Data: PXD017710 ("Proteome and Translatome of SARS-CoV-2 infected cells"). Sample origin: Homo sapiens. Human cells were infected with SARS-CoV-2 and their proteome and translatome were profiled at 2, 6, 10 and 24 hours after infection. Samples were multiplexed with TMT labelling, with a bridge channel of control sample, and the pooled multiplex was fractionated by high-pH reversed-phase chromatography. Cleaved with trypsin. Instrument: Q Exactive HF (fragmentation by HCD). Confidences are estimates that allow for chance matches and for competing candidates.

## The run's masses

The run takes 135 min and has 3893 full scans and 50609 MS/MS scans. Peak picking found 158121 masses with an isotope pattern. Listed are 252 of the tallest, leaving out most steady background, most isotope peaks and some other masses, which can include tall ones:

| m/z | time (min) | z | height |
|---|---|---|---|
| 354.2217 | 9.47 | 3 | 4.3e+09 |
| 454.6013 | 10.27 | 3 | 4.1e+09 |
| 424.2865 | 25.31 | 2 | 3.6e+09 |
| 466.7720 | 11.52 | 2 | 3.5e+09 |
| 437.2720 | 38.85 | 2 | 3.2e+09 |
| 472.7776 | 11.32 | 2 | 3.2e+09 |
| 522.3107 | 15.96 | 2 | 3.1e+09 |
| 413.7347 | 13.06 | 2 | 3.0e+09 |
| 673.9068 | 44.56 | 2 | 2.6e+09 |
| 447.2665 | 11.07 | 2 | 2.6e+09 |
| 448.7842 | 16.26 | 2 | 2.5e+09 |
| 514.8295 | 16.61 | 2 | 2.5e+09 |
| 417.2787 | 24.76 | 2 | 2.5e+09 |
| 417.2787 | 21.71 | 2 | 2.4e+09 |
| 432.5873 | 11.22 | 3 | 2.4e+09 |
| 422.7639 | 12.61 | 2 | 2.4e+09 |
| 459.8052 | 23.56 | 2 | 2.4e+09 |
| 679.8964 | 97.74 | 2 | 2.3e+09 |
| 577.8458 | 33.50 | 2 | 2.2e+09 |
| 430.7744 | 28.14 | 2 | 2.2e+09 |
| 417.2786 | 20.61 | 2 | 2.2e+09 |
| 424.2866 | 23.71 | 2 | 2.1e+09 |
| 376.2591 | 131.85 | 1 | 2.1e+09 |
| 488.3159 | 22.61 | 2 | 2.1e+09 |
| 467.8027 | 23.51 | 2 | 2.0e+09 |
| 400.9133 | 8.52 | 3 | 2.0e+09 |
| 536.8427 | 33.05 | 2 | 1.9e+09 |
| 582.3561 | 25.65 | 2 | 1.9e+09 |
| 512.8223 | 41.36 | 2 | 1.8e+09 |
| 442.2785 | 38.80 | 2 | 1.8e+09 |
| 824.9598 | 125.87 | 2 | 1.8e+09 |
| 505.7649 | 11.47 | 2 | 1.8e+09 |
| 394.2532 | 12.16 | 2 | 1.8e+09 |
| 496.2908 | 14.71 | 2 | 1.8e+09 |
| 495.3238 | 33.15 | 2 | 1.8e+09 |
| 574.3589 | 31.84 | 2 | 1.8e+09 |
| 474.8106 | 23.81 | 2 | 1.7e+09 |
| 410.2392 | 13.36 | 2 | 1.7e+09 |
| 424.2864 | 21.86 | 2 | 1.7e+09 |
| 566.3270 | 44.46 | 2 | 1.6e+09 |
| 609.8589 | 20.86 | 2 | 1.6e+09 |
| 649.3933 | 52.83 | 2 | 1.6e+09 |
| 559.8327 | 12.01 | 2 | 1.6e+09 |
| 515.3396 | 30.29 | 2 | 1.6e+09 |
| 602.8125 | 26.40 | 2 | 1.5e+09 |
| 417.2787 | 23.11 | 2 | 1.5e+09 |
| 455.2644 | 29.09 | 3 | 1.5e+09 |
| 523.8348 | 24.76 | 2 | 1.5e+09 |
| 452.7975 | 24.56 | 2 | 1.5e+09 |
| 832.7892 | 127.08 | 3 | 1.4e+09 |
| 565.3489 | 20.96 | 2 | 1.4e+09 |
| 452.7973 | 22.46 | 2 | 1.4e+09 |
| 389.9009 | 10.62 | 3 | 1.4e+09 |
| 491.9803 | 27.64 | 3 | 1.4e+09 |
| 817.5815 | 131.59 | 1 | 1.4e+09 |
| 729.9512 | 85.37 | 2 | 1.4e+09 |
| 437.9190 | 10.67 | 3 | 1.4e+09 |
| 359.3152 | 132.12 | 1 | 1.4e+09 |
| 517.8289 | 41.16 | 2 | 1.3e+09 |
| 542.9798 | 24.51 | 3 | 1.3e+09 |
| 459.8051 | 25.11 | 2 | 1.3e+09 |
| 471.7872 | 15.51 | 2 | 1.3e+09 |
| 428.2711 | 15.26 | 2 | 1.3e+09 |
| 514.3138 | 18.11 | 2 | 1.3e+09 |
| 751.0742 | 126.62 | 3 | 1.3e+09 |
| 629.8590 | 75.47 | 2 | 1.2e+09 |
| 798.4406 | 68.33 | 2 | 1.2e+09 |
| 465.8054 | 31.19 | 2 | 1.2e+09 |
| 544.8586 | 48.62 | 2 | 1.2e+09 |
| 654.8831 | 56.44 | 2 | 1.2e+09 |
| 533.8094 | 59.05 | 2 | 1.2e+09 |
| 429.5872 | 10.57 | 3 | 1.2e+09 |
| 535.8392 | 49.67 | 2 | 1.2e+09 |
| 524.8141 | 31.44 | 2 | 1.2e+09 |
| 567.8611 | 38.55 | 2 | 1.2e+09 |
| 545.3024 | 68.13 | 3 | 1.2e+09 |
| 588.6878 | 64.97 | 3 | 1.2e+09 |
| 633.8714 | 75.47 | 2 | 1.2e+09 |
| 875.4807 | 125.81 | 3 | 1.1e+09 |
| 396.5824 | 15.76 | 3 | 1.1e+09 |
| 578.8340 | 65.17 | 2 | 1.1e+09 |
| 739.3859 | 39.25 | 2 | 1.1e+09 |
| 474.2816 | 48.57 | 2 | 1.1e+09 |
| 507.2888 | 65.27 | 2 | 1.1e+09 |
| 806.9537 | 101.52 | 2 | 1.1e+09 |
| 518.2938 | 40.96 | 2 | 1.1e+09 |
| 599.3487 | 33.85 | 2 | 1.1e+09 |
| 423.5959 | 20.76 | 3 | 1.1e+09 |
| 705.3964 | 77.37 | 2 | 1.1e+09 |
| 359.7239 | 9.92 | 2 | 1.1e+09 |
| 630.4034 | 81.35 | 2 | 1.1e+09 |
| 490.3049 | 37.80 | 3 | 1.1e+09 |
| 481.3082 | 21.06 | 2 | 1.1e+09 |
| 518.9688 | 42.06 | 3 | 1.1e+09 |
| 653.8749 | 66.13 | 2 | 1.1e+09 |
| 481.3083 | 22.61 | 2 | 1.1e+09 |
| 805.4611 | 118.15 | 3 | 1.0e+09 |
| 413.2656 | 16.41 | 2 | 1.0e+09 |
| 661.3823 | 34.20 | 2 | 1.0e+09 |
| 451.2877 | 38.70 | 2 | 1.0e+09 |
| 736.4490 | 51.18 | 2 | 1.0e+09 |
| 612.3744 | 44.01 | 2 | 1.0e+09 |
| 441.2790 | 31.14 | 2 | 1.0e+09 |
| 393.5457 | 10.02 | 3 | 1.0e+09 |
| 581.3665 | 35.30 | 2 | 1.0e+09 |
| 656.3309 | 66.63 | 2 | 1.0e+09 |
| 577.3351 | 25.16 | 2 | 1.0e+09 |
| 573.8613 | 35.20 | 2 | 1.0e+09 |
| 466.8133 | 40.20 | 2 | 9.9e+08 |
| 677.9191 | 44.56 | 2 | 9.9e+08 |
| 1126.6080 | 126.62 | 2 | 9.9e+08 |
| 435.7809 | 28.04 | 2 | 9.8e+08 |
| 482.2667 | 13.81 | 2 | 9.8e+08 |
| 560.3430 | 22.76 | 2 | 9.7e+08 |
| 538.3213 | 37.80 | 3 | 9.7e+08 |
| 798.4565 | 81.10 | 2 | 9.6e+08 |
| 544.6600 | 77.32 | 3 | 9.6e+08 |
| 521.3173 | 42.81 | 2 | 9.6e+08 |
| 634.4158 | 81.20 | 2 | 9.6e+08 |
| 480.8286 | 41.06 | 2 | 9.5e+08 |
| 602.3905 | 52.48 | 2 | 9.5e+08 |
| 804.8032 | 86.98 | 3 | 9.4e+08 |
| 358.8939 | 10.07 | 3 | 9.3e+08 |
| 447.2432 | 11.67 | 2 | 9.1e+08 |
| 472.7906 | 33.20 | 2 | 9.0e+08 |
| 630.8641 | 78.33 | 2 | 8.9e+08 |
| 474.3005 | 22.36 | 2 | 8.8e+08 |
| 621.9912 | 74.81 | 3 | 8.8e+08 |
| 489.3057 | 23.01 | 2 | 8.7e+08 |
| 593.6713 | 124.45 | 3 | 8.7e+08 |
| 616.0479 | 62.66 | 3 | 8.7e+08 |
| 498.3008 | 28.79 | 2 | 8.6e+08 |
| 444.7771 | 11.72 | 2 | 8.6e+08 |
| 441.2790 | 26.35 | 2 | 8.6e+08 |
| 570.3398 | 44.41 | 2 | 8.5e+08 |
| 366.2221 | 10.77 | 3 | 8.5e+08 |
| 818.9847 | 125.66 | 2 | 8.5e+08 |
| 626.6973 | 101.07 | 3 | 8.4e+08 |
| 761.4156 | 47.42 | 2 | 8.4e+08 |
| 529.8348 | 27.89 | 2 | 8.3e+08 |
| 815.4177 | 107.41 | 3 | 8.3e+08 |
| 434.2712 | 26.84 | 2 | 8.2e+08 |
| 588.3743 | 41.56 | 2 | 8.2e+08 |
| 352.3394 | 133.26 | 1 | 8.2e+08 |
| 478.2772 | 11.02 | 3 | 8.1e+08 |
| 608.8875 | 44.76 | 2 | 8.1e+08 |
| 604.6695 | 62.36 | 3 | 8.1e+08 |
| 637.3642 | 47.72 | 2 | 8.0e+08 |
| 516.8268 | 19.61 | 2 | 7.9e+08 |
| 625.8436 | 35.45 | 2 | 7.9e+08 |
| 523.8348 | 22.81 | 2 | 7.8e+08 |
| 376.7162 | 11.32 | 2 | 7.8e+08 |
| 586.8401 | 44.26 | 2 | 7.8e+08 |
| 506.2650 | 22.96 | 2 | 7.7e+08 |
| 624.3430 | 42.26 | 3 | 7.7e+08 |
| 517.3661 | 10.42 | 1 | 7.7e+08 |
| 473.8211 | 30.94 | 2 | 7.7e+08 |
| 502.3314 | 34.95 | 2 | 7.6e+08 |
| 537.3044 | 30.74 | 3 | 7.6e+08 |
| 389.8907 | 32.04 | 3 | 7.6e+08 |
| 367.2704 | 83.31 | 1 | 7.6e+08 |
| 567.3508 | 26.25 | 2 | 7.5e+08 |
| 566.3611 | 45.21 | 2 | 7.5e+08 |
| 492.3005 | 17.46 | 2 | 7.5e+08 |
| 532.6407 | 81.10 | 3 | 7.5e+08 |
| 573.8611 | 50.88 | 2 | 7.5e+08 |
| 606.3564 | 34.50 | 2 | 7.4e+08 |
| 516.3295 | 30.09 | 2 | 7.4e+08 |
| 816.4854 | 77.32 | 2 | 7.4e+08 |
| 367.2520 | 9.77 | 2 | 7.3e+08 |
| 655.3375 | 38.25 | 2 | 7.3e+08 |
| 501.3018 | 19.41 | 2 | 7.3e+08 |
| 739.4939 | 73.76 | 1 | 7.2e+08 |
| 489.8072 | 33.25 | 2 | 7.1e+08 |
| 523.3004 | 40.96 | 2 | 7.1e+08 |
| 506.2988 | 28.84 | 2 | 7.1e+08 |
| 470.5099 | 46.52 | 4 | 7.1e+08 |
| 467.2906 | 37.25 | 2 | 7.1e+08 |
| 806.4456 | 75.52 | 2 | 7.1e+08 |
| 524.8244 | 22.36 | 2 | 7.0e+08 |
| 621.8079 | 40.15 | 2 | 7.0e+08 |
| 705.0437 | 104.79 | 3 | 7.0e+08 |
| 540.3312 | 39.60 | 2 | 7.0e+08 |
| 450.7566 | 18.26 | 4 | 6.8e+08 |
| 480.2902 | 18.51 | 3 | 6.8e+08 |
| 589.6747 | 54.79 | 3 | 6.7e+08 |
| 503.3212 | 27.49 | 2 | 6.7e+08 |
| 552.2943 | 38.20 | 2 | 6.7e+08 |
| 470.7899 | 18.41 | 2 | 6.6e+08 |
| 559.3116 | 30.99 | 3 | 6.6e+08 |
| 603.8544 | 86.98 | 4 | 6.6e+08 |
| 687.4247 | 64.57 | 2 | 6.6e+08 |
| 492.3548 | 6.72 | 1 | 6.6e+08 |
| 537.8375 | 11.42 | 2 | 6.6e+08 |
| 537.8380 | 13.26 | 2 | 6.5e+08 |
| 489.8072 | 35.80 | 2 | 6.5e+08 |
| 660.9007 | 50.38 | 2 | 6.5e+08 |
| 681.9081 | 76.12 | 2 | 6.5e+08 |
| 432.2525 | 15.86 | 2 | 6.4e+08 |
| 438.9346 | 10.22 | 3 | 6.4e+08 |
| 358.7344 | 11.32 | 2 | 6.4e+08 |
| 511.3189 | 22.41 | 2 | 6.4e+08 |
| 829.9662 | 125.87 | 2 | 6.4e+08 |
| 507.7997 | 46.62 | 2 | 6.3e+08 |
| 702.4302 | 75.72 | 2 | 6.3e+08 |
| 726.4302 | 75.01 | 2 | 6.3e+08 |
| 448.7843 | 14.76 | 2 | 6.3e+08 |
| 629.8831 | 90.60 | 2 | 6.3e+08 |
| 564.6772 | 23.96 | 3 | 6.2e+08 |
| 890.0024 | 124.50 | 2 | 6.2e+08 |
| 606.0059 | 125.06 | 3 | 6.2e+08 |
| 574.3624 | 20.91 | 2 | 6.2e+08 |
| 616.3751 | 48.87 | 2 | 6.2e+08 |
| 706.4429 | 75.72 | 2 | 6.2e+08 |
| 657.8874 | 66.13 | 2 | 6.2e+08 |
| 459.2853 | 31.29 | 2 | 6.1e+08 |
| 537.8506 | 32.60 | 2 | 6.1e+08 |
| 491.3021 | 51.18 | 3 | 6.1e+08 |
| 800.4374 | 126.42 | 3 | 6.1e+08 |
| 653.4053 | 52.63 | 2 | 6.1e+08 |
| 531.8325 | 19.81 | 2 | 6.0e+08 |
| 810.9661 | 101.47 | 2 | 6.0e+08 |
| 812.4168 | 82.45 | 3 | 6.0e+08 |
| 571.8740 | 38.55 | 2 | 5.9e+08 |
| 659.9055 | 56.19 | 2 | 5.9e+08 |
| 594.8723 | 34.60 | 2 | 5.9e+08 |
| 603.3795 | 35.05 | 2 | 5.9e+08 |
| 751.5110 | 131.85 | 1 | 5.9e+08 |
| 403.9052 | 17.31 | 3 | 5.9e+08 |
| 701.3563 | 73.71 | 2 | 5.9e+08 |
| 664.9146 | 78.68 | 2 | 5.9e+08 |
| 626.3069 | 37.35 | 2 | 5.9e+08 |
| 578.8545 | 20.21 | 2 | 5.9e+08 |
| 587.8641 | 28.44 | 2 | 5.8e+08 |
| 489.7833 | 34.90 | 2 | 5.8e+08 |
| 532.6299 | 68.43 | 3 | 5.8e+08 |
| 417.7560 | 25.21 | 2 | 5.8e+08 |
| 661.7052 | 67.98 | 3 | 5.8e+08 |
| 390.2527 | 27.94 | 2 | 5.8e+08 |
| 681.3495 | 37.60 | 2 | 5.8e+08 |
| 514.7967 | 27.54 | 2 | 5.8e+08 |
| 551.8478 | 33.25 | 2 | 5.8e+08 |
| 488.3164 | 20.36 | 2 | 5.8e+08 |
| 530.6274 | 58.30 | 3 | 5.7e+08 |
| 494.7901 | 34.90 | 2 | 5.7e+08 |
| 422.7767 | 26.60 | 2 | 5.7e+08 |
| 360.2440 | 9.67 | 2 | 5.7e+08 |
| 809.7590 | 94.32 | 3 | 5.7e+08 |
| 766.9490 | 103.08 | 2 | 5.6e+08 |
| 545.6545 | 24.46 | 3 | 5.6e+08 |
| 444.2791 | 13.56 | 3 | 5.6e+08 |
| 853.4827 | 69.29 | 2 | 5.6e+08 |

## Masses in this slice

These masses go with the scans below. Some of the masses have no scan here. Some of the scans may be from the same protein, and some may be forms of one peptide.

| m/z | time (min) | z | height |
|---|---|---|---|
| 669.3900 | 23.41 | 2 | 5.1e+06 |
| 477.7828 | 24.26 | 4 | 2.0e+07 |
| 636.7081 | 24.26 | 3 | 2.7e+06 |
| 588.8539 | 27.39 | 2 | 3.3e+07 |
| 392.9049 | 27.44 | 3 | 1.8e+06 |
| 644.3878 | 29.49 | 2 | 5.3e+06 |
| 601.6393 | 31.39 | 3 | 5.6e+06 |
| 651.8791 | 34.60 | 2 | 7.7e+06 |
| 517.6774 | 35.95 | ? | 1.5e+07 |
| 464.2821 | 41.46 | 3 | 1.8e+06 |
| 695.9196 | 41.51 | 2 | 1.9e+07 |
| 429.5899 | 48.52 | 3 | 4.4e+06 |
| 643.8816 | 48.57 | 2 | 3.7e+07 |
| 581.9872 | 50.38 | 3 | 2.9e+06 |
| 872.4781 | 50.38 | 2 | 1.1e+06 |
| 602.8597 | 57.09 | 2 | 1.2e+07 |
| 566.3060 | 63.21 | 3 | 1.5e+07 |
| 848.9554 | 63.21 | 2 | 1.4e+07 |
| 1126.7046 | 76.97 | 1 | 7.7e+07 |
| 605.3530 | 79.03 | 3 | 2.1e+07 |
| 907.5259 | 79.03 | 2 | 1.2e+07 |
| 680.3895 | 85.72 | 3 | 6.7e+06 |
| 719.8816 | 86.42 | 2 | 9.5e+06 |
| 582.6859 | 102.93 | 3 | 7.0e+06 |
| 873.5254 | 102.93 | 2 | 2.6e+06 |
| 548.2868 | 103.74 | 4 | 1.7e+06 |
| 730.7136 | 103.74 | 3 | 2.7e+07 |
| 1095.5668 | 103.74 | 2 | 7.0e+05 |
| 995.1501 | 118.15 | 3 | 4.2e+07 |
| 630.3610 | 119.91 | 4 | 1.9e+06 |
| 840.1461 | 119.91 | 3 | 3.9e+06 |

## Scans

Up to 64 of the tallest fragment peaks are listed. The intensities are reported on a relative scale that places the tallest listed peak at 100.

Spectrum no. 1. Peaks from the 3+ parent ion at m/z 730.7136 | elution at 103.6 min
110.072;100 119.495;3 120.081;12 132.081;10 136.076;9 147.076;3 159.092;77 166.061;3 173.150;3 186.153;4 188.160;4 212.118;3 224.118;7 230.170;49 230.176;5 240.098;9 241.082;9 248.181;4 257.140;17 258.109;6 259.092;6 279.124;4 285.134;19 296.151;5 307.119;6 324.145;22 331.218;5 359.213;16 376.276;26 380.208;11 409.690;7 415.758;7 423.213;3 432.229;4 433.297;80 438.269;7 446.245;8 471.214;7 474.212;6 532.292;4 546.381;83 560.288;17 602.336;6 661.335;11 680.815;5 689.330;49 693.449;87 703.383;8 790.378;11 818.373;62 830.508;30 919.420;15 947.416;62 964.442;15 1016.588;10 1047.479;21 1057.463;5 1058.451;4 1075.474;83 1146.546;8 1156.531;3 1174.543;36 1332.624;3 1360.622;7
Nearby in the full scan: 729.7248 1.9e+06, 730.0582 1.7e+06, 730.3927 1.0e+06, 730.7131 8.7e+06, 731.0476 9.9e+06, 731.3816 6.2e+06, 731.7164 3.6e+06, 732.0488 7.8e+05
Peaks accounted for: 376.276 y1 +K[TMT6plex], 433.297 y2 +G, 546.381 y3 +L, 693.449 y4 +F, 830.508 y5 +H, 415.758 y5^2, 1016.588 y6 +W, 359.213 b1 +[TMT6plex]-E, 446.245 b2 +S, 560.288 b3 +N, 689.330 b4 +E, 818.373 b5 +E, 947.416 b6 +E, 1075.474 b7 +Q, 1174.543 b8 +V, 1360.622 b9 +W, 1057.463 b7-H2O, 1058.451 b7-NH3, 1156.531 b8-H2O, 331.218 a1, 532.292 a3, 661.335 a4, 790.378 a5, 919.420 a6, 1047.479 a7, 1146.546 a8, 1332.624 a9, 240.098 internal-EQ-H2O, 241.082 internal-EE-H2O, 257.140 internal-HF-CO, 258.109 internal-EQ, 259.092 internal-EE, 285.134 internal-HF, 296.151 internal-WH-CO, 324.145 internal-WH, 423.213 internal-VWH, 471.214 internal-WHF, 110.072 imm H, 120.081 imm F, 159.092 imm W, 230.170 intact tag
Candidate: [TMT6plex]-ESNEEEQVWHFLGK[TMT6plex] [very strong, 99%]

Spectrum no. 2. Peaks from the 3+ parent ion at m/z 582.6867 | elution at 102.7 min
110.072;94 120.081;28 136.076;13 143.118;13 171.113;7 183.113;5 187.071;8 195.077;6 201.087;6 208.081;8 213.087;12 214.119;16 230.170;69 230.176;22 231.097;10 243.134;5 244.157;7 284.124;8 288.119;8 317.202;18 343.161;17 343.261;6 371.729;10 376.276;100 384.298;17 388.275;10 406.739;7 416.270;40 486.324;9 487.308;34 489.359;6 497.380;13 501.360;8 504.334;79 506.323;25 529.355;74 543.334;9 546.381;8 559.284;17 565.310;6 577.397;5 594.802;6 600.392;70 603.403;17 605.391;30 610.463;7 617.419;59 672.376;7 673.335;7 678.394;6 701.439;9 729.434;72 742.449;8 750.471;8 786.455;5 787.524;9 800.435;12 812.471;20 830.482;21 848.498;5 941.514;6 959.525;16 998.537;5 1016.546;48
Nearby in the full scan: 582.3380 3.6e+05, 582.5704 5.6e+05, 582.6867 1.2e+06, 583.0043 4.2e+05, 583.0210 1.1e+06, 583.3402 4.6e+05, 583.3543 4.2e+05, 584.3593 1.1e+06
Peaks accounted for: 376.276 y1 +K[TMT6plex], 504.334 y2 +Q, 617.419 y3 +L, 787.524 y5 +GI, 317.202 b1 +[TMT6plex]-S, 416.270 b2 +V, 529.355 b3 +L, 600.392 b4 +A, 729.434 b5 +E, 830.482 b6 +T, 959.525 b7 +E, 1016.546 b8 +G, 486.324 y2-H2O, 487.308 y2-NH3, 244.157 y2-NH3^2, 812.471 b6-H2O, 941.514 b7-H2O, 998.537 b8-H2O, 388.275 a2, 501.360 a3, 701.439 a5, 143.118 internal-GI-CO, 171.113 internal-GI, 187.071 internal-EG, 201.087 internal-AE, 213.087 internal-ET-H2O, 231.097 internal-ET, 288.119 internal-TEG, 230.170 intact tag
Candidate: [TMT6plex]-SVLAETEGILQK[TMT6plex] [very strong, 99%]

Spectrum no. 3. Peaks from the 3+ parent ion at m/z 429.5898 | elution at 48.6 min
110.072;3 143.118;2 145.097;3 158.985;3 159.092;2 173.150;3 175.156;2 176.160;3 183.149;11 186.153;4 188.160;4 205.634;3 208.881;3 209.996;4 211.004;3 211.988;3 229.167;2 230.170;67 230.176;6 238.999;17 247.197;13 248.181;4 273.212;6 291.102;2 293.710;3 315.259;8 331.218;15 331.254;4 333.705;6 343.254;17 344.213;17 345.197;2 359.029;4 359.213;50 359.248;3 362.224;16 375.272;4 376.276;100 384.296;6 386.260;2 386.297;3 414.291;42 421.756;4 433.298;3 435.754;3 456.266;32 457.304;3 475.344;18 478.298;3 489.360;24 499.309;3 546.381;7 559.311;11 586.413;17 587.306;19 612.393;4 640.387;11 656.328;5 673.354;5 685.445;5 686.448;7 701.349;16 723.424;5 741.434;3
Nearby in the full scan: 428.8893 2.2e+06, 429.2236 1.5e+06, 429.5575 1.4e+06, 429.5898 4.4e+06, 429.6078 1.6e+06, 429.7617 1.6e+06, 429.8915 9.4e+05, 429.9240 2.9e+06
Peaks accounted for: 376.276 y1 +K[TMT6plex], 489.360 y2 +I, 586.413 y3 +P, 293.710 y3^2, 359.213 b1 +[TMT6plex]-E, 456.266 b2 +P, 587.306 b3 +M, 701.349 b4 +N, 359.248 y1-NH3, 331.218 a1, 559.311 a3, 673.354 a4, 230.170 intact tag
Candidate: [TMT6plex]-EPMNPIK[TMT6plex] [very strong, 99%]

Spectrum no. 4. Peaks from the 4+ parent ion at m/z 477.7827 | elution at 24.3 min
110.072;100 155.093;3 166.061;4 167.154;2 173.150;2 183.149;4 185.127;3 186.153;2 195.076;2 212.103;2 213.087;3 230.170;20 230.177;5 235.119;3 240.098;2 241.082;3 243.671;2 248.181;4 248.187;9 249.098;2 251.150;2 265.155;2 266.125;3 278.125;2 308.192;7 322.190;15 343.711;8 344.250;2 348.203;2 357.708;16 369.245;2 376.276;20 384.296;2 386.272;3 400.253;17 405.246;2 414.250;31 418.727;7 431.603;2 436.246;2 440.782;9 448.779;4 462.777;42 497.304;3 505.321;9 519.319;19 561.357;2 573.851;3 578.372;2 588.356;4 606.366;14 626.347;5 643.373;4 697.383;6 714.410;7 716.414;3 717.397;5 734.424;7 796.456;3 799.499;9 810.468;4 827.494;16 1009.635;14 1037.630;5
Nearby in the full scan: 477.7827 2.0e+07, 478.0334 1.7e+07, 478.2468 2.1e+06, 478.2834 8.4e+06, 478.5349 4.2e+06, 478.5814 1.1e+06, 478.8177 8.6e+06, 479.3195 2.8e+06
Peaks accounted for: 376.276 y1 +K[TMT6plex], 606.366 y3 +ET, 734.424 y4 +Q, 436.246 y5^2 +H, 386.272 b1 +[TMT6plex]-R, 643.373 b3 +QE, 322.190 b3^2, 714.410 b4 +A, 357.708 b4^2, 827.494 b5 +L, 414.250 b5^2, 462.777 b6^2 +P, 1037.630 b7 +L, 519.319 b7^2, 588.356 y3-H2O, 716.414 y4-H2O, 717.397 y4-NH3, 497.304 b2-NH3, 626.347 b3-NH3, 697.383 b4-NH3, 810.468 b5-NH3, 405.246 b5-H2O^2, 799.499 a5, 1009.635 a7, 185.127 internal-AL, 251.150 internal-LH, 266.125 internal-HQ, 348.203 internal-PLH, 110.072 imm H, 230.170 intact tag
Candidate: [TMT6plex]-RQEALPLHQETK[TMT6plex] [very strong, 98%]

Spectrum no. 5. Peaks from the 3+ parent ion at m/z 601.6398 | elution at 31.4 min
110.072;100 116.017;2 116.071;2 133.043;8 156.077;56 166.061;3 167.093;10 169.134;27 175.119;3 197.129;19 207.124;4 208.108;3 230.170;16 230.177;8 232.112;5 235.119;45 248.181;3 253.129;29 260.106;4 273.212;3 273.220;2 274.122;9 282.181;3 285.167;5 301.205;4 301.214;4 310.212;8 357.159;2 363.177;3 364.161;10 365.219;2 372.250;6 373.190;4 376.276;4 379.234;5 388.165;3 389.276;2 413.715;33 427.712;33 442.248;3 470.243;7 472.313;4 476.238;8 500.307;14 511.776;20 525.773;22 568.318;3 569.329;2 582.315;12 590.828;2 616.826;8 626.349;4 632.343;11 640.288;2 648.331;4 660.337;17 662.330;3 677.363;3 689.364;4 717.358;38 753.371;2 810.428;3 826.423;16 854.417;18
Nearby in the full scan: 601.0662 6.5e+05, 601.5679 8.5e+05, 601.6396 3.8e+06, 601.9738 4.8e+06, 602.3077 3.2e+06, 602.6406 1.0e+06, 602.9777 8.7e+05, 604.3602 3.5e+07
Peaks accounted for: 156.077 y1 +H, 253.129 y2 +P, 640.288 y5 +C[Carbamidomethyl]VQ, 753.371 y6 +L, 301.205 b1 +[TMT6plex]-A, 372.250 b2 +A, 500.307 b3 +Q, 660.337 b4 +C[Carbamidomethyl], 717.358 b5 +G, 854.417 b6 +H, 427.712 b6^2, 476.238 b7^2 +P, 525.773 b8^2 +V, 582.315 b9^2 +L, 662.330 b10^2 +C[Carbamidomethyl], 235.119 y2-H2O, 363.177 y3-H2O, 364.161 y3-NH3, 273.212 a1, 472.313 a3, 632.343 a4, 689.364 a5, 826.423 a6, 169.134 internal-PV-CO, 197.129 internal-PV, 232.112 internal-C[Carbamidomethyl]V-CO, 260.106 internal-C[Carbamidomethyl]V, 274.122 internal-LC[Carbamidomethyl], 310.212 internal-PVL, 373.190 internal-VLC[Carbamidomethyl], 388.165 internal-C[Carbamidomethyl]VQ, 470.243 internal-PVLC[Carbamidomethyl], 110.072 imm H, 133.043 imm C(cam), 230.170 intact tag
Candidate: [TMT6plex]-AAQC[Carbamidomethyl]GHPVLC[Carbamidomethyl]VQPH [very strong, 99%]

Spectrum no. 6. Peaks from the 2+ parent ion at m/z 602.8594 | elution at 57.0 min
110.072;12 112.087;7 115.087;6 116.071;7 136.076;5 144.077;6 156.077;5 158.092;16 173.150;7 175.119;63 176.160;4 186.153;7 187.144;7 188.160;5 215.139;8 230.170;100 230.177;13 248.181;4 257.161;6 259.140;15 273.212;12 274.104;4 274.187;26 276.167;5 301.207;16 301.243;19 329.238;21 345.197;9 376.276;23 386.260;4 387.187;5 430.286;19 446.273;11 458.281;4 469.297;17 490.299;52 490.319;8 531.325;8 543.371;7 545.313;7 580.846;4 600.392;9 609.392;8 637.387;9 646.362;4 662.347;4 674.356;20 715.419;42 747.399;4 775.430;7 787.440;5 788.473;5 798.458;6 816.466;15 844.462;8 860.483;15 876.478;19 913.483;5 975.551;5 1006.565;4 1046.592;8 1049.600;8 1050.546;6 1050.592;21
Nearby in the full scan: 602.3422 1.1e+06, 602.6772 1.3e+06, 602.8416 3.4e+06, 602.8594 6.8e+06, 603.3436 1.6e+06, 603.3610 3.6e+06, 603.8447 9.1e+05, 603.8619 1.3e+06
Peaks accounted for: 175.119 y1 +R, 276.167 y2 +T, 490.299 y4 +TL, 662.347 y6 +GD, 775.430 y7 +L, 876.478 y8 +T, 329.238 b1 +[TMT6plex]-V, 430.286 b2 +T, 543.371 b3 +L, 600.392 b4 +G, 715.419 b5 +D, 816.466 b6 +T, 158.092 y1-NH3, 259.140 y2-NH3, 798.458 b6-H2O, 301.243 a1, 788.473 a6, 274.104 internal-GDT, 387.187 internal-TLGD, 112.087 imm R-NH3, 230.170 intact tag
Candidate: [TMT6plex]-VTLGDTLTR [very strong, 99%]
Likely interfering peptide: [TMT6plex]-DLSELGSVR, charge 2, m/z 602.84; its peaks: 274.187 y2, 458.281 b2, 531.325 y5, 545.313 b3, 674.356 b4, 747.399 y7, 787.440 b5, 844.462 b6, 860.483 y8

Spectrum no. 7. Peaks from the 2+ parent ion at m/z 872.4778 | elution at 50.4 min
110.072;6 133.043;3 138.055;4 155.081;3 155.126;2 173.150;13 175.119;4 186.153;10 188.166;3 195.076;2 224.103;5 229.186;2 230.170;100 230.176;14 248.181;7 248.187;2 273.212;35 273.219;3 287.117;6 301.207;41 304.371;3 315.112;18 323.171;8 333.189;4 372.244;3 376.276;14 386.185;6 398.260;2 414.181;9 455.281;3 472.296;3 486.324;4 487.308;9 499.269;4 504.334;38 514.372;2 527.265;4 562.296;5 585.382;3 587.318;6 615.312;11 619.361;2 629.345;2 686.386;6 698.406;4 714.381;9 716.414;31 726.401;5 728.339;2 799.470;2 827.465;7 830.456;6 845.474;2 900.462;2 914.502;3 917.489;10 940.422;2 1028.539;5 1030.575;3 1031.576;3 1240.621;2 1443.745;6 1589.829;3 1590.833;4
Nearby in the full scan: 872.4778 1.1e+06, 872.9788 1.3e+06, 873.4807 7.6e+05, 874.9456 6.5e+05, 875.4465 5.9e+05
Peaks accounted for: 376.276 y1 +K[TMT6plex], 504.334 y2 +Q, 619.361 y3 +D, 716.414 y4 +P, 830.456 y5 +N, 917.489 y6 +S, 1030.575 y7 +L, 1443.745 y11, 301.207 b1 +[TMT6plex]-A, 398.260 b2 +P, 455.281 b3 +G, 615.312 b4 +C[Carbamidomethyl], 714.381 b5 +V, 827.465 b6 +L, 914.502 b7 +S, 1028.539 b8 +N, 1240.621 b10 +PD, 486.324 y2-H2O, 487.308 y2-NH3, 698.406 y4-H2O, 900.462 y6-NH3, 273.212 a1, 587.318 a4, 686.386 a5, 799.470 a6, 155.081 internal-PG, 315.112 internal-PGC[Carbamidomethyl], 414.181 internal-PGC[Carbamidomethyl]V, 527.265 internal-PGC[Carbamidomethyl]VL, 133.043 imm C(cam), 230.170 intact tag, 1031.576 y7 iso1
Candidate: [TMT6plex]-APGC[Carbamidomethyl]VLSNPDQK[TMT6plex] [very strong, 99%]

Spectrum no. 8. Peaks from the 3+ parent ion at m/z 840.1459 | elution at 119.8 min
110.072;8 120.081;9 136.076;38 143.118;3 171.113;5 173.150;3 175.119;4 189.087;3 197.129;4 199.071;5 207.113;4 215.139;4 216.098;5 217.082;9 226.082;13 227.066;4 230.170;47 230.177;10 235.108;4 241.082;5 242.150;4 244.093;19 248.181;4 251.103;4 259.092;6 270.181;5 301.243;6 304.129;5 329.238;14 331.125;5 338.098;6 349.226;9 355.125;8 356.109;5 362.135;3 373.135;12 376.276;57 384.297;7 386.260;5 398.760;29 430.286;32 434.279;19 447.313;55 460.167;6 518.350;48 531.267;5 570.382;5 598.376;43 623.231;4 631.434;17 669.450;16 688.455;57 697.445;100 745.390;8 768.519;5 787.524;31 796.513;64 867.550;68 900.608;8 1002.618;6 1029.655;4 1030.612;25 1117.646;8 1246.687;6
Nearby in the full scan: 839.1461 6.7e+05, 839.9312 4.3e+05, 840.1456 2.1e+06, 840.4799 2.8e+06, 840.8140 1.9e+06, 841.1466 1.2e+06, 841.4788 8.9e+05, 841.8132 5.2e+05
Peaks accounted for: 376.276 y1 +K[TMT6plex], 447.313 y2 +A, 518.350 y3 +A, 631.434 y4 +L, 688.455 y5 +G, 787.524 y6 +V, 900.608 y7 +I, 1029.655 y8 +E, 329.238 b1 +[TMT6plex]-V, 430.286 b2 +T, 598.376 b4 +PA, 697.445 b5 +V, 796.513 b6 +V, 867.550 b7 +A, 1030.612 b8 +Y, 1117.646 b9 +S, 1246.687 b10 +E, 301.243 a1, 570.382 a4, 669.450 a5, 768.519 a6, 1002.618 a8, 143.118 internal-AV-CO, 171.113 internal-AV, 189.087 internal-SE-CO, 199.071 internal-SE-H2O, 207.113 internal-AY-CO, 216.098 internal-EN-CO, 217.082 internal-SE, 226.082 internal-EN-H2O, 235.108 internal-AY, 241.082 internal-EE-H2O, 242.150 internal-GLA, 244.093 internal-EN, 251.103 internal-YS, 259.092 internal-EE, 270.181 internal-AVV, 331.125 internal-SEN, 355.125 internal-ENE-H2O, 373.135 internal-ENE, 460.167 internal-SENE, 136.076 imm Y, 230.170 intact tag
Candidate: [TMT6plex]-VTPAVVAYSENEEIVGLAAK[TMT6plex] [very strong, 99%]

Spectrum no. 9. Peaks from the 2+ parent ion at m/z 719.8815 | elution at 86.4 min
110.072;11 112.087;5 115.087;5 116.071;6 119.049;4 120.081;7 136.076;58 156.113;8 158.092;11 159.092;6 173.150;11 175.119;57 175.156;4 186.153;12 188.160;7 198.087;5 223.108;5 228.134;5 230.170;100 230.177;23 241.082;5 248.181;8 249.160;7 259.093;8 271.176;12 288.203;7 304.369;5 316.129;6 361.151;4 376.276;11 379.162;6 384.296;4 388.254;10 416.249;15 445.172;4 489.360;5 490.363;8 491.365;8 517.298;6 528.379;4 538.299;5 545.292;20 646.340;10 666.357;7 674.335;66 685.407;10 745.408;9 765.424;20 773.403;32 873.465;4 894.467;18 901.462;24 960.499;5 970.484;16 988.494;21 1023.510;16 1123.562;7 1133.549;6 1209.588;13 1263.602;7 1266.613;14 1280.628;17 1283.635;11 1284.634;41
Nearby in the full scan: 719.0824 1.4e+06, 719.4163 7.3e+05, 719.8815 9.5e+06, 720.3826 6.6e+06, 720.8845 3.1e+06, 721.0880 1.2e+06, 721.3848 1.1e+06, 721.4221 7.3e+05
Peaks accounted for: 175.119 y1 +R, 288.203 y2 +I, 538.299 y4 +SY, 666.357 y5 +Q, 765.424 y6 +V, 894.467 y7 +E, 1023.510 y8 +E, 416.249 b1 +[TMT6plex]-W, 545.292 b2 +E, 674.335 b3 +E, 773.403 b4 +V, 901.462 b5 +Q, 988.494 b6 +S, 158.092 y1-NH3, 271.176 y2-NH3, 970.484 b6-H2O, 1133.549 b7-H2O, 388.254 a1, 517.298 a2, 646.340 a3, 745.408 a4, 873.465 a5, 960.499 a6, 228.134 internal-VQ, 241.082 internal-EE-H2O, 259.093 internal-EE, 361.151 internal-QSY-H2O, 379.162 internal-QSY, 112.087 imm R-NH3, 136.076 imm Y, 159.092 imm W, 230.170 intact tag
Candidate: [TMT6plex]-WEEVQSYIR [very strong, 99%]

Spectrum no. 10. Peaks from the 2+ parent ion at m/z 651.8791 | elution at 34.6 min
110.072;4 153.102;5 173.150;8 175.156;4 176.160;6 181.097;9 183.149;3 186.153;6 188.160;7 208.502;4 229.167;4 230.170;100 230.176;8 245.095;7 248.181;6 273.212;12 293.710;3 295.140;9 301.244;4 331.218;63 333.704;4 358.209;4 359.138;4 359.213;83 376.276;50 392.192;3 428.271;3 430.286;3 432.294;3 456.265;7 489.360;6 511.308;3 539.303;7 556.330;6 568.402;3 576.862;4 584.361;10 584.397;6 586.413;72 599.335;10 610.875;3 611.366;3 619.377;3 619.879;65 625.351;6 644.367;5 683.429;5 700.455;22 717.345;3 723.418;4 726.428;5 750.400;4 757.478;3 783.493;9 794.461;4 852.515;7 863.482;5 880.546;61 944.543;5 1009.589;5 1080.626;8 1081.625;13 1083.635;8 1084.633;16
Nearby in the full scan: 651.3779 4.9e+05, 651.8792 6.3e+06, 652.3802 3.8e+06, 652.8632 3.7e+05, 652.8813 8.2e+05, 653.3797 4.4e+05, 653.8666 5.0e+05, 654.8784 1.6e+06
Compared with scan 3, this peptide measures about 16.00 Da heavier. Shared peaks include that scan's b1, b2, y1, y2 and y3. Moved by the same mass: scan 3's b4 to 717.345.
Peaks accounted for: 376.276 y1 +K[TMT6plex], 489.360 y2 +I, 586.413 y3 +P, 700.455 y4 +N, 944.543 y6 +PM[Oxidation], 359.213 b1 +[TMT6plex]-E, 456.265 b2 +P, 717.345 b4 +M[Oxidation]N, 568.402 y3-H2O, 683.429 y4-NH3, 783.493 y5-CH4SO, 880.546 y6-CH4SO, 539.303 b3-CH4SO, 750.400 b5-CH4SO, 863.482 b6-CH4SO, 331.218 a1, 428.271 a2, 619.879 p-CH4SO^2, 359.138 internal-PM[Oxidation]N, 230.170 intact tag
Candidate: [TMT6plex]-EPM[Oxidation]NPIK[TMT6plex] [very strong, 99%]

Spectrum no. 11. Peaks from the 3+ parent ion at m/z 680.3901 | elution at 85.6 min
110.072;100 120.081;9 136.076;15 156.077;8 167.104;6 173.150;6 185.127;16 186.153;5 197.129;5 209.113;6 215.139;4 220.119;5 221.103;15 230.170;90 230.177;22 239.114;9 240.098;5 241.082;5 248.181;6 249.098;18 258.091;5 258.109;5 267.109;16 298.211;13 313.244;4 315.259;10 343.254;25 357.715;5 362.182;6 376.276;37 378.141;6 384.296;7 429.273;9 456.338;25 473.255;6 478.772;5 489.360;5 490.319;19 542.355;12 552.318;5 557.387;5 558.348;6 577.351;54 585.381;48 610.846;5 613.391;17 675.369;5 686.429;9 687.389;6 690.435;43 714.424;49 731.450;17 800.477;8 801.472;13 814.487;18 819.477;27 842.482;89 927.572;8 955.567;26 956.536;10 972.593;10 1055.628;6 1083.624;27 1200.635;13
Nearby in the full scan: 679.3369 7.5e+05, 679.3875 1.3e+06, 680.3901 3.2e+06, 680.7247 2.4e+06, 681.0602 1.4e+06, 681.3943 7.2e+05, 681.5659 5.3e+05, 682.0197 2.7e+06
Peaks accounted for: 376.276 y1 +K[TMT6plex], 490.319 y2 +N, 577.351 y3 +S, 690.435 y4 +I, 819.477 y5 +E, 956.536 y6 +H, 478.772 y6^2, 343.254 b1 +[TMT6plex]-L, 456.338 b2 +L, 585.381 b3 +E, 714.424 b4 +E, 842.482 b5 +Q, 955.567 b6 +L, 1083.624 b7 +Q, 610.846 b8^2 +H, 675.369 b9^2 +E, 801.472 y5-H2O, 315.259 a1, 557.387 a3, 686.429 a4, 814.487 a5, 927.572 a6, 1055.628 a7, 239.114 internal-HE-CO, 240.098 internal-EQ-H2O, 249.098 internal-HE-H2O, 258.109 internal-EQ, 267.109 internal-HE, 110.072 imm H, 230.170 intact tag
Candidate: [TMT6plex]-LLEEQLQHEISNK[TMT6plex] [very strong, 99%]

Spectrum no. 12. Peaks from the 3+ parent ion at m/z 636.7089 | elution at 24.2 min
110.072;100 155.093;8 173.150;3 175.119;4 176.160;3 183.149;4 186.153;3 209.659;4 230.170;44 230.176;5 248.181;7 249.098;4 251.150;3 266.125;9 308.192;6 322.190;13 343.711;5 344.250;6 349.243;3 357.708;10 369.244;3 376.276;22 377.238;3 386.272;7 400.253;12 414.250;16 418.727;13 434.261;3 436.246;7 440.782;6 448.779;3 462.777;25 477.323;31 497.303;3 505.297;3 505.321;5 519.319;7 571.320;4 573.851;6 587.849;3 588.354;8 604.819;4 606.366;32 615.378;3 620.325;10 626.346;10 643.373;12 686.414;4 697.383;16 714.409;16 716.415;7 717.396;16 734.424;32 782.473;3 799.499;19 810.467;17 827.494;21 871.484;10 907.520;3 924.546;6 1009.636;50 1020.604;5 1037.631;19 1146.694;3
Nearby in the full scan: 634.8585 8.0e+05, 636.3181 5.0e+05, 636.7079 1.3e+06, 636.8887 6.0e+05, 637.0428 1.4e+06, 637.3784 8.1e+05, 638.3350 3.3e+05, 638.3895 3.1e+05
Same neutral mass as scan 4, at another charge and at about the same time. The peaks in common include scan 4's b5^2, b6^2, b7, b7^2, y1, y3, y4 and y5^2.
Peaks accounted for: 376.276 y1 +K[TMT6plex], 477.323 y2 +T, 606.366 y3 +E, 734.424 y4 +Q, 871.484 y5 +H, 436.246 y5^2, 386.272 b1 +[TMT6plex]-R, 643.373 b3 +QE, 322.190 b3^2, 714.409 b4 +A, 357.708 b4^2, 827.494 b5 +L, 414.250 b5^2, 924.546 b6 +P, 462.777 b6^2, 1037.631 b7 +L, 519.319 b7^2, 587.849 b8^2 +H, 588.354 y3-H2O, 716.415 y4-H2O, 717.396 y4-NH3, 497.303 b2-NH3, 626.346 b3-NH3, 697.383 b4-NH3, 810.467 b5-NH3, 907.520 b6-NH3, 1020.604 b7-NH3, 615.378 a3, 686.414 a4, 799.499 a5, 1009.636 a7, 251.150 internal-LH, 266.125 internal-HQ, 110.072 imm H, 230.170 intact tag
Candidate: [TMT6plex]-RQEALPLHQETK[TMT6plex] [very strong, 99%]

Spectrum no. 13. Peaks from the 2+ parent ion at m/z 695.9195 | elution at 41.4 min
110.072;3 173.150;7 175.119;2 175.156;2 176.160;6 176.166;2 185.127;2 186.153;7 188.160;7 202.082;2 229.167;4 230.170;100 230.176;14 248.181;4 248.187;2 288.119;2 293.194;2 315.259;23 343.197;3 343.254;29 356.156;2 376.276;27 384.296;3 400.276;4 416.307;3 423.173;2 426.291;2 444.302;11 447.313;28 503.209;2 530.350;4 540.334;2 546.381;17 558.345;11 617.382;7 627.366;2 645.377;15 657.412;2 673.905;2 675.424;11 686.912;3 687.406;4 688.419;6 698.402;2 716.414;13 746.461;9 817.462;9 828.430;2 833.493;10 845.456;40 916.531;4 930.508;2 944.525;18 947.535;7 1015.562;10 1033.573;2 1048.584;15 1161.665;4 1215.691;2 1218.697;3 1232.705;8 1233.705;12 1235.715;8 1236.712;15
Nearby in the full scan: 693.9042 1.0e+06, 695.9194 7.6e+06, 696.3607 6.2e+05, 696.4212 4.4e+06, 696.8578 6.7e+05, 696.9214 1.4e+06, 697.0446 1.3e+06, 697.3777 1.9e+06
Peaks accounted for: 376.276 y1 +K[TMT6plex], 447.313 y2 +A, 546.381 y3 +V, 675.424 y4 +E, 746.461 y5 +A, 833.493 y6 +S, 947.535 y7 +N, 1048.584 y8 +T, 343.254 b1 +[TMT6plex]-L, 444.302 b2 +T, 558.345 b3 +N, 645.377 b4 +S, 716.414 b5 +A, 845.456 b6 +E, 944.525 b7 +V, 1015.562 b8 +A, 657.412 y4-H2O, 930.508 y7-NH3, 426.291 b2-H2O, 540.334 b3-H2O, 627.366 b4-H2O, 698.402 b5-H2O, 828.430 b6-NH3, 315.259 a1, 416.307 a2, 530.350 a3, 617.382 a4, 688.419 a5, 817.462 a6, 916.531 a7, 686.912 p-H2O^2, 687.406 p-NH3^2, 202.082 internal-NS, 288.119 internal-SAE, 230.170 intact tag
Candidate: [TMT6plex]-LTNSAEVAK[TMT6plex] [very strong, 99%]

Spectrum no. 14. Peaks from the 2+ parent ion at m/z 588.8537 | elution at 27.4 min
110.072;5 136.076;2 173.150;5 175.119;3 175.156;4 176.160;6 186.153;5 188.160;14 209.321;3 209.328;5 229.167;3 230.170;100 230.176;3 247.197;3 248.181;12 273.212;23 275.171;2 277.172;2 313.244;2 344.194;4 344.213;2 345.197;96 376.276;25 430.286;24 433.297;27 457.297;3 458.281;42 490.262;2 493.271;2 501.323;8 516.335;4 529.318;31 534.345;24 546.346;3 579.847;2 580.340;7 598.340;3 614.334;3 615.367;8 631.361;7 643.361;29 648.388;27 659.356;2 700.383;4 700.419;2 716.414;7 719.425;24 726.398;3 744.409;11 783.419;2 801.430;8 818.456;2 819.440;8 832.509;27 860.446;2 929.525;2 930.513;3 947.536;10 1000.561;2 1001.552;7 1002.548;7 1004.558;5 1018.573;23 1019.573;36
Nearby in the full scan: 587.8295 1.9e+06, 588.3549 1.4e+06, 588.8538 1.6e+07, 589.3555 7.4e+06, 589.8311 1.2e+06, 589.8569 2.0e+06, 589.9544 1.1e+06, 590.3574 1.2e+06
Peaks accounted for: 376.276 y1 +K[TMT6plex], 433.297 y2 +G, 534.345 y3 +T, 648.388 y4 +N, 719.425 y5 +A, 832.509 y6 +L, 345.197 b1 +[TMT6plex]-D, 458.281 b2 +L, 529.318 b3 +A, 643.361 b4 +N, 744.409 b5 +T, 801.430 b6 +G, 516.335 y3-H2O, 631.361 y4-NH3, 726.398 b5-H2O, 783.419 b6-H2O, 430.286 a2, 501.323 a3, 615.367 a4, 716.414 a5, 579.847 p-H2O^2, 580.340 p-NH3^2, 230.170 intact tag
Candidate: [TMT6plex]-DLANTGK[TMT6plex] [very strong, 99%]

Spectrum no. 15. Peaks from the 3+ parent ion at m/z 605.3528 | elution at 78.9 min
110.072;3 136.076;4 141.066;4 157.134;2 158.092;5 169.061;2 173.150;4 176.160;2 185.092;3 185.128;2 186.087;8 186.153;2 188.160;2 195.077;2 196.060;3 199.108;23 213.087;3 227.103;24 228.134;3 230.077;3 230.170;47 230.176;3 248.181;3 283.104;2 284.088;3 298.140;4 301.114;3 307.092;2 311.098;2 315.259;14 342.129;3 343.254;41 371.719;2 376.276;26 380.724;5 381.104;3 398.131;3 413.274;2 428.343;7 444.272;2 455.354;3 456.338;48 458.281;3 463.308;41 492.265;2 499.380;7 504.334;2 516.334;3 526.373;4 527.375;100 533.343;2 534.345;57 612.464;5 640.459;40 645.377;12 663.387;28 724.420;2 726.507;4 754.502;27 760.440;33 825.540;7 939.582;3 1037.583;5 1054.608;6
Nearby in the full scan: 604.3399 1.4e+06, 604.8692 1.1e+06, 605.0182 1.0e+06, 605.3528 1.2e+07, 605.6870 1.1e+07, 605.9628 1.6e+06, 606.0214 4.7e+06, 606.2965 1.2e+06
Peaks accounted for: 376.276 y1 +K[TMT6plex], 463.308 y2 +S, 534.345 y3 +A, 663.387 y4 +E, 760.440 y5 +P, 380.724 y5^2, 343.254 b1 +[TMT6plex]-L, 456.338 b2 +I, 527.375 b3 +A, 640.459 b4 +I, 754.502 b5 +N, 825.540 b6 +A, 939.582 b7 +N, 1054.608 b8 +D, 516.334 y3-H2O, 645.377 y4-H2O, 371.719 y5-H2O^2, 1037.583 b8-NH3, 315.259 a1, 428.343 a2, 499.380 a3, 612.464 a4, 726.507 a5, 157.134 internal-IA-CO, 158.092 internal-NA-CO, 185.092 internal-DP-CO, 185.128 internal-IA, 186.087 internal-NA, 199.108 internal-PE-CO, 213.087 internal-DP, 227.103 internal-PE, 228.134 internal-IN, 230.077 internal-ND, 298.140 internal-PEA, 301.114 internal-AND, 342.129 internal-DPE, 230.170 intact tag
Candidate: [TMT6plex]-LIAINANDPEASK[TMT6plex] [very strong, 99%]

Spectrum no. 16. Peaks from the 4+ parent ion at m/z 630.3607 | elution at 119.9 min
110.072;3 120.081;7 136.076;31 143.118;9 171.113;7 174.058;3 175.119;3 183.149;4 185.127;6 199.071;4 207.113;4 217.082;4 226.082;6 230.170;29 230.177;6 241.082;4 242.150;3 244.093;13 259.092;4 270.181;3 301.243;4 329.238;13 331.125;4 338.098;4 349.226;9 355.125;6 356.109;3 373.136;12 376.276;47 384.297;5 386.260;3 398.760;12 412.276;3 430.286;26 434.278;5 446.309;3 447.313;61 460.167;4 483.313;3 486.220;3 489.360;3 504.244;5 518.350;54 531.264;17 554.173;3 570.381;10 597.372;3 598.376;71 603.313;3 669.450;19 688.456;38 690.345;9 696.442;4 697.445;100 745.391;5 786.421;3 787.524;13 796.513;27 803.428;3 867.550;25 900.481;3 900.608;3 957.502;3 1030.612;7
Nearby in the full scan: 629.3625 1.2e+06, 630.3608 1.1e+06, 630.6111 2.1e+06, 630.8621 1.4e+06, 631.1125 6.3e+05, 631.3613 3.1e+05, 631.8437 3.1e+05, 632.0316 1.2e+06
Same neutral mass as scan 8, in a different charge state and at about the same time. Recurring here: scan 8's b7, b8, y1, y2, y3, y5, y6 and y7.
Peaks accounted for: 376.276 y1 +K[TMT6plex], 447.313 y2 +A, 518.350 y3 +A, 688.456 y5 +GL, 787.524 y6 +V, 900.608 y7 +I, 329.238 b1 +[TMT6plex]-V, 430.286 b2 +T, 598.376 b4 +PA, 697.445 b5 +V, 796.513 b6 +V, 867.550 b7 +A, 1030.612 b8 +Y, 412.276 b2-H2O, 301.243 a1, 570.381 a4, 669.450 a5, 143.118 internal-AV-CO, 171.113 internal-AV, 185.127 internal-LA, 199.071 internal-SE-H2O, 217.082 internal-SE, 226.082 internal-EN-H2O, 241.082 internal-EE-H2O, 242.150 internal-GLA, 244.093 internal-EN, 259.092 internal-EE, 270.181 internal-AVV, 331.125 internal-SEN, 355.125 internal-ENE-H2O, 373.136 internal-ENE, 460.167 internal-SENE, 486.220 internal-NEEI, 136.076 imm Y, 230.170 intact tag
Candidate: [TMT6plex]-VTPAVVAYSENEEIVGLAAK[TMT6plex] [very strong, 99%]

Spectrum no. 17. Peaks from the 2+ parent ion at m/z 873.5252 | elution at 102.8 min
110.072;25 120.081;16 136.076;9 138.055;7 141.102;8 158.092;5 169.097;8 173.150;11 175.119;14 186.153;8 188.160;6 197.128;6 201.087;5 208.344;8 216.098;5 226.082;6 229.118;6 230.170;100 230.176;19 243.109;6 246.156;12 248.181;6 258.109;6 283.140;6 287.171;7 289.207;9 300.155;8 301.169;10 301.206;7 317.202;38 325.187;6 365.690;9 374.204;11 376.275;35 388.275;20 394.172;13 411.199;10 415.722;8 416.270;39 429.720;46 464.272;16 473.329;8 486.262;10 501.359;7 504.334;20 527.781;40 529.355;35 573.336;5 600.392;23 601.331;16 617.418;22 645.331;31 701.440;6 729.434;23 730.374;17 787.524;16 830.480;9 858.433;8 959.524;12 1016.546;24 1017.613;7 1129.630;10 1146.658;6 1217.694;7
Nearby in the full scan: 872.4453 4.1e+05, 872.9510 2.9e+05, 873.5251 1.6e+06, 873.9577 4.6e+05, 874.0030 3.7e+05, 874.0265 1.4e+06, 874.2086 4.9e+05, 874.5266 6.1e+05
The same neutral mass as scan 2, at another charge and at about the same time. Shared peaks include scan 2's b5, b6, b7, b8, y1, y2, y3 and y5.
Peaks accounted for: 376.275 y1 +K[TMT6plex], 504.334 y2 +Q, 617.418 y3 +L, 787.524 y5 +GI, 1017.613 y7 +TE, 1146.658 y8 +E, 1217.694 y9 +A, 317.202 b1 +[TMT6plex]-S, 416.270 b2 +V, 529.355 b3 +L, 600.392 b4 +A, 729.434 b5 +E, 830.480 b6 +T, 959.524 b7 +E, 1016.546 b8 +G, 1129.630 b9 +I, 289.207 a1, 388.275 a2, 501.359 a3, 701.440 a5, 300.155 internal-EGI, 230.170 intact tag
Candidate: [TMT6plex]-SVLAETEGILQK[TMT6plex] [very strong, 99%]

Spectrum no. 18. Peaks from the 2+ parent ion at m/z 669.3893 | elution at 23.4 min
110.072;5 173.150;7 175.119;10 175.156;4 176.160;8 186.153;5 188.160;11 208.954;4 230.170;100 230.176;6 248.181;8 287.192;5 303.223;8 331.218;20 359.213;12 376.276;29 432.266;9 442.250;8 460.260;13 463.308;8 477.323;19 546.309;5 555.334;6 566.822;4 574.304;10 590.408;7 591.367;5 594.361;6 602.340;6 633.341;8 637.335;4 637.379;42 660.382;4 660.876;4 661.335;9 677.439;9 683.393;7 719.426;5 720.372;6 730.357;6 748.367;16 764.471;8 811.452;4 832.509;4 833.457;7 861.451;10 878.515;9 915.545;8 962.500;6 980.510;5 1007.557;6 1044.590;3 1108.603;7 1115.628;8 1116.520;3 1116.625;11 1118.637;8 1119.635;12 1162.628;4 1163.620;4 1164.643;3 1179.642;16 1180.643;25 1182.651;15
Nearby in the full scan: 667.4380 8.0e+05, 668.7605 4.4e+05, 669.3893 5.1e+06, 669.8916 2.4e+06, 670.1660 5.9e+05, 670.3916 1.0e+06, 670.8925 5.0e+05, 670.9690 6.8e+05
Peaks accounted for: 376.276 y1 +K[TMT6plex], 477.323 y2 +T, 590.408 y3 +L, 677.439 y4 +S, 764.471 y5 +S, 878.515 y6 +N, 1007.557 y7 +E, 331.218 b1 +[TMT6plex]-T, 460.260 b2 +E, 574.304 b3 +N, 661.335 b4 +S, 748.367 b5 +S, 861.451 b6 +L, 962.500 b7 +T, 442.250 b2-H2O, 730.357 b5-H2O, 303.223 a1, 432.266 a2, 546.309 a3, 633.341 a4, 720.372 a5, 833.457 a6, 660.382 p-H2O^2, 660.876 p-NH3^2, 230.170 intact tag
Candidate: [TMT6plex]-TENSSLTK[TMT6plex] [very strong, 99%]

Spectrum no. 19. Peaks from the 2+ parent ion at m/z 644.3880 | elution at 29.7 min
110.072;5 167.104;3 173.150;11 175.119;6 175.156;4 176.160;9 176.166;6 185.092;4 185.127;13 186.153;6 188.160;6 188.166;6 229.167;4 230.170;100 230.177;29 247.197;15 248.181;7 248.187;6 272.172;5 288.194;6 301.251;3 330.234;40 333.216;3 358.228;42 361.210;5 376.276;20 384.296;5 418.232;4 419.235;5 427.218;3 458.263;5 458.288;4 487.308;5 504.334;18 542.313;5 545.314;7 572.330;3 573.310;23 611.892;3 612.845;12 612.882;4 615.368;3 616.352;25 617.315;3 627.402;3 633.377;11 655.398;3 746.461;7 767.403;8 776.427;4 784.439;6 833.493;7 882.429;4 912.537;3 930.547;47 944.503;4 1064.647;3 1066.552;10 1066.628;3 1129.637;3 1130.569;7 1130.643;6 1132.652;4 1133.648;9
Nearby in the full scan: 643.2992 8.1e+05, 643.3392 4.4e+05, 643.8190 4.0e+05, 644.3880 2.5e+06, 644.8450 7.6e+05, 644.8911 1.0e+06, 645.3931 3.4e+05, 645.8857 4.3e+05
Peaks accounted for: 376.276 y1 +K[TMT6plex], 504.334 y2 +Q, 633.377 y3 +E, 746.461 y4 +L, 833.493 y5 +S, 930.547 y6 +P, 358.228 b1 +[TMT6plex]-Q, 542.313 b3 +PS, 655.398 b4 +L, 784.439 b5 +E, 487.308 y2-NH3, 615.368 y3-H2O, 616.352 y3-NH3, 912.537 y6-H2O, 330.234 a1, 627.402 a4, 427.218 internal-PSLE, 230.170 intact tag
Candidate: [TMT6plex]-QPSLEQK[TMT6plex] [very strong, 99%]

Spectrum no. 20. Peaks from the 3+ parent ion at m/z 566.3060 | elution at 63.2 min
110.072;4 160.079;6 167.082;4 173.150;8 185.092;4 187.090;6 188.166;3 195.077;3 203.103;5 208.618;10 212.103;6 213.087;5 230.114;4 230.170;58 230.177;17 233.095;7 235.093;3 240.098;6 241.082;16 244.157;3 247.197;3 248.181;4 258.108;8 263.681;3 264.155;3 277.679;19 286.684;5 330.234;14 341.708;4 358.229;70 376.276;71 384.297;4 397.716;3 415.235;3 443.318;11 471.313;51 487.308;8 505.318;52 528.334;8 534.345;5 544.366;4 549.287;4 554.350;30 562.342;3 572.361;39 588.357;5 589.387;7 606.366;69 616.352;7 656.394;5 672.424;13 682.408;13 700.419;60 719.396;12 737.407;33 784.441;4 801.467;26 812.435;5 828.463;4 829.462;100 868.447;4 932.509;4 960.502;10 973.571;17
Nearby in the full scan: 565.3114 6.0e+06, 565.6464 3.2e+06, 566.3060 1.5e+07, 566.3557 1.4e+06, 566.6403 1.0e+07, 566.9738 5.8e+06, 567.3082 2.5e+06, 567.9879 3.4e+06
Peaks accounted for: 376.276 y1 +K[TMT6plex], 505.318 y2 +E, 606.366 y3 +T, 737.407 y4 +M, 868.447 y5 +M, 358.229 b1 +[TMT6plex]-Q, 471.313 b2 +L, 572.361 b3 +T, 700.419 b4 +Q, 829.462 b5 +E, 960.502 b6 +M, 487.308 y2-H2O, 244.157 y2-H2O^2, 588.357 y3-H2O, 719.396 y4-H2O, 554.350 b3-H2O, 682.408 b4-H2O, 812.435 b5-NH3, 330.234 a1, 443.318 a2, 544.366 a3, 672.424 a4, 801.467 a5, 932.509 a6, 212.103 internal-TQ-H2O, 230.114 internal-TQ, 233.095 internal-MT, 240.098 internal-QE-H2O, 258.108 internal-QE, 230.170 intact tag
Candidate: [TMT6plex]-QLTQEMMTEK[TMT6plex] [very strong, 99%]

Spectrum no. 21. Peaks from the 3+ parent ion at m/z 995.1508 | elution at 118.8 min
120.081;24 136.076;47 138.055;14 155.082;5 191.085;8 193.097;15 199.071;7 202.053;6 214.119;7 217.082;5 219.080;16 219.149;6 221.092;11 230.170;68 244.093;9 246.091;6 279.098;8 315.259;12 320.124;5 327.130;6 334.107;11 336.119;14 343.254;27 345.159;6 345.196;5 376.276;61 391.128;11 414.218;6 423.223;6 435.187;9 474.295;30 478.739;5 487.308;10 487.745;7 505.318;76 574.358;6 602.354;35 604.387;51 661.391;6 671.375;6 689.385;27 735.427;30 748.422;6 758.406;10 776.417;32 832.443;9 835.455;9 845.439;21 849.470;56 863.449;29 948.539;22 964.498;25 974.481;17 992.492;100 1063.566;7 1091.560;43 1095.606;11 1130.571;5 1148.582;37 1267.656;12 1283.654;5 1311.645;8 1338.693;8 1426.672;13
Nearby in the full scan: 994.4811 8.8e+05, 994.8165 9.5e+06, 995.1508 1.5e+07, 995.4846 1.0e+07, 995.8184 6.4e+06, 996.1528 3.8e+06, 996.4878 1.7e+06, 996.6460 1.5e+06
Peaks accounted for: -
Candidate: no reliable match
Part of the spectrum fits: [TMT6plex]-IMQSSSEVGYDAM[Oxidation]AGDFVNMVEK[TMT6plex], charge 3, m/z 994.82; its peaks: 376.276 y1, 474.295 b2, 505.318 y2, 602.354 b3, 604.387 y3, 689.385 b4, 735.427 y4, 776.417 b5, 849.470 y5, 863.449 b6, 948.539 y6, 992.492 b7, 1091.560 b8, 1095.606 y7, 1148.582 b9, 1267.656 y9, 1311.645 b10, 1338.693 y10, 1426.672 b11

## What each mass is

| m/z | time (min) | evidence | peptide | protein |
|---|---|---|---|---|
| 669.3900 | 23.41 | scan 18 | [TMT6plex]-TENSSLTK[TMT6plex] | KTN1 |
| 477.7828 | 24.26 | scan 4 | [TMT6plex]-RQEALPLHQETK[TMT6plex] | KTN1 |
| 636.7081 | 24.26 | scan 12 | [TMT6plex]-RQEALPLHQETK[TMT6plex] | KTN1 |
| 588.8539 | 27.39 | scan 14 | [TMT6plex]-DLANTGK[TMT6plex] | KTN1 |
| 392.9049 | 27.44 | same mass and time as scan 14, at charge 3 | [TMT6plex]-DLANTGK[TMT6plex] | KTN1 |
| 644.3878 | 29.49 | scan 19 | [TMT6plex]-QPSLEQK[TMT6plex] | ACIN1 |
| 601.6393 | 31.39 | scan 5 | [TMT6plex]-AAQC[Carbamidomethyl]GHPVLC[Carbamidomethyl]VQPH | NFIC |
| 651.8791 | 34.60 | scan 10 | [TMT6plex]-EPM[Oxidation]NPIK[TMT6plex] | PPA2 |
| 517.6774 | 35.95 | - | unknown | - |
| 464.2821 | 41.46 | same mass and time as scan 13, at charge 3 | [TMT6plex]-LTNSAEVAK[TMT6plex] | HSPA14 |
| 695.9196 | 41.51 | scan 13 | [TMT6plex]-LTNSAEVAK[TMT6plex] | HSPA14 |
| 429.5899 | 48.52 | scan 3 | [TMT6plex]-EPMNPIK[TMT6plex] | PPA2 |
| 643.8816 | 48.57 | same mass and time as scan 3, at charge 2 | [TMT6plex]-EPMNPIK[TMT6plex] | PPA2 |
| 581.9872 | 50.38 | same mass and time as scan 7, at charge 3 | [TMT6plex]-APGC[Carbamidomethyl]VLSNPDQK[TMT6plex] | NFIC |
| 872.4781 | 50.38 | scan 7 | [TMT6plex]-APGC[Carbamidomethyl]VLSNPDQK[TMT6plex] | NFIC |
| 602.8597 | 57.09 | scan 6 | [TMT6plex]-VTLGDTLTR | ACIN1 |
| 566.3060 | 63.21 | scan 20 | [TMT6plex]-QLTQEMMTEK[TMT6plex] | KTN1 |
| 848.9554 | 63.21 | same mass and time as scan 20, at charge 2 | [TMT6plex]-QLTQEMMTEK[TMT6plex] | KTN1 |
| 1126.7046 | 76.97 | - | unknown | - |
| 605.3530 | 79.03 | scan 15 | [TMT6plex]-LIAINANDPEASK[TMT6plex] | PPA2 |
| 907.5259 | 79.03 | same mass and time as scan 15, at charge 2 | [TMT6plex]-LIAINANDPEASK[TMT6plex] | PPA2 |
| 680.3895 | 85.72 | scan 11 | [TMT6plex]-LLEEQLQHEISNK[TMT6plex] | KTN1 |
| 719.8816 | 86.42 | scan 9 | [TMT6plex]-WEEVQSYIR | KTN1 |
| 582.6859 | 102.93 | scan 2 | [TMT6plex]-SVLAETEGILQK[TMT6plex] | KTN1 |
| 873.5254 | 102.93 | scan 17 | [TMT6plex]-SVLAETEGILQK[TMT6plex] | KTN1 |
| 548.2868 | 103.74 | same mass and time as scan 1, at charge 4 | [TMT6plex]-ESNEEEQVWHFLGK[TMT6plex] | PPA2 |
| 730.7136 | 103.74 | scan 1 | [TMT6plex]-ESNEEEQVWHFLGK[TMT6plex] | PPA2 |
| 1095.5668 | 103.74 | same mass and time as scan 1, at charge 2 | [TMT6plex]-ESNEEEQVWHFLGK[TMT6plex] | PPA2 |
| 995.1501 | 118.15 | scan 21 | unknown | - |
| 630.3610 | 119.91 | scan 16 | [TMT6plex]-VTPAVVAYSENEEIVGLAAK[TMT6plex] | HSPA14 |
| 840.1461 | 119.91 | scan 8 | [TMT6plex]-VTPAVVAYSENEEIVGLAAK[TMT6plex] | HSPA14 |

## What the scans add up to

- Scans 1, 3, 10 and 15: 3 peptides of Inorganic pyrophosphatase 2, mitochondrial (PPA2, Q9H2U2). These scans cover residues 112-118, 204-216 and 321-334 of its 334 residues.
- Scans 2, 4, 9, 11, 12, 14, 17, 18 and 20: 7 peptides of Kinectin (KTN1, Q86UP2). These scans cover residues 190-201, 357-366, 497-505, 684-696, 770-777, 889-895 and 1141-1152 of its 1357 residues.
- Scans 5 and 7: 2 peptides of Nuclear factor 1 C-type (NFIC, P08651). These scans cover residues 101-112 and 154-167 of its 508 residues.
- Scans 6 and 19: 2 peptides of Apoptotic chromatin condensation inducer in the nucleus (ACIN1, Q9UKV3). These scans cover residues 549-555 and 971-979 of its 1341 residues.
- Scans 8, 13 and 16: 2 peptides of Heat shock 70 kDa protein 14 (HSPA14, Q0VDF9). These scans cover residues 34-53 and 261-269 of its 509 residues.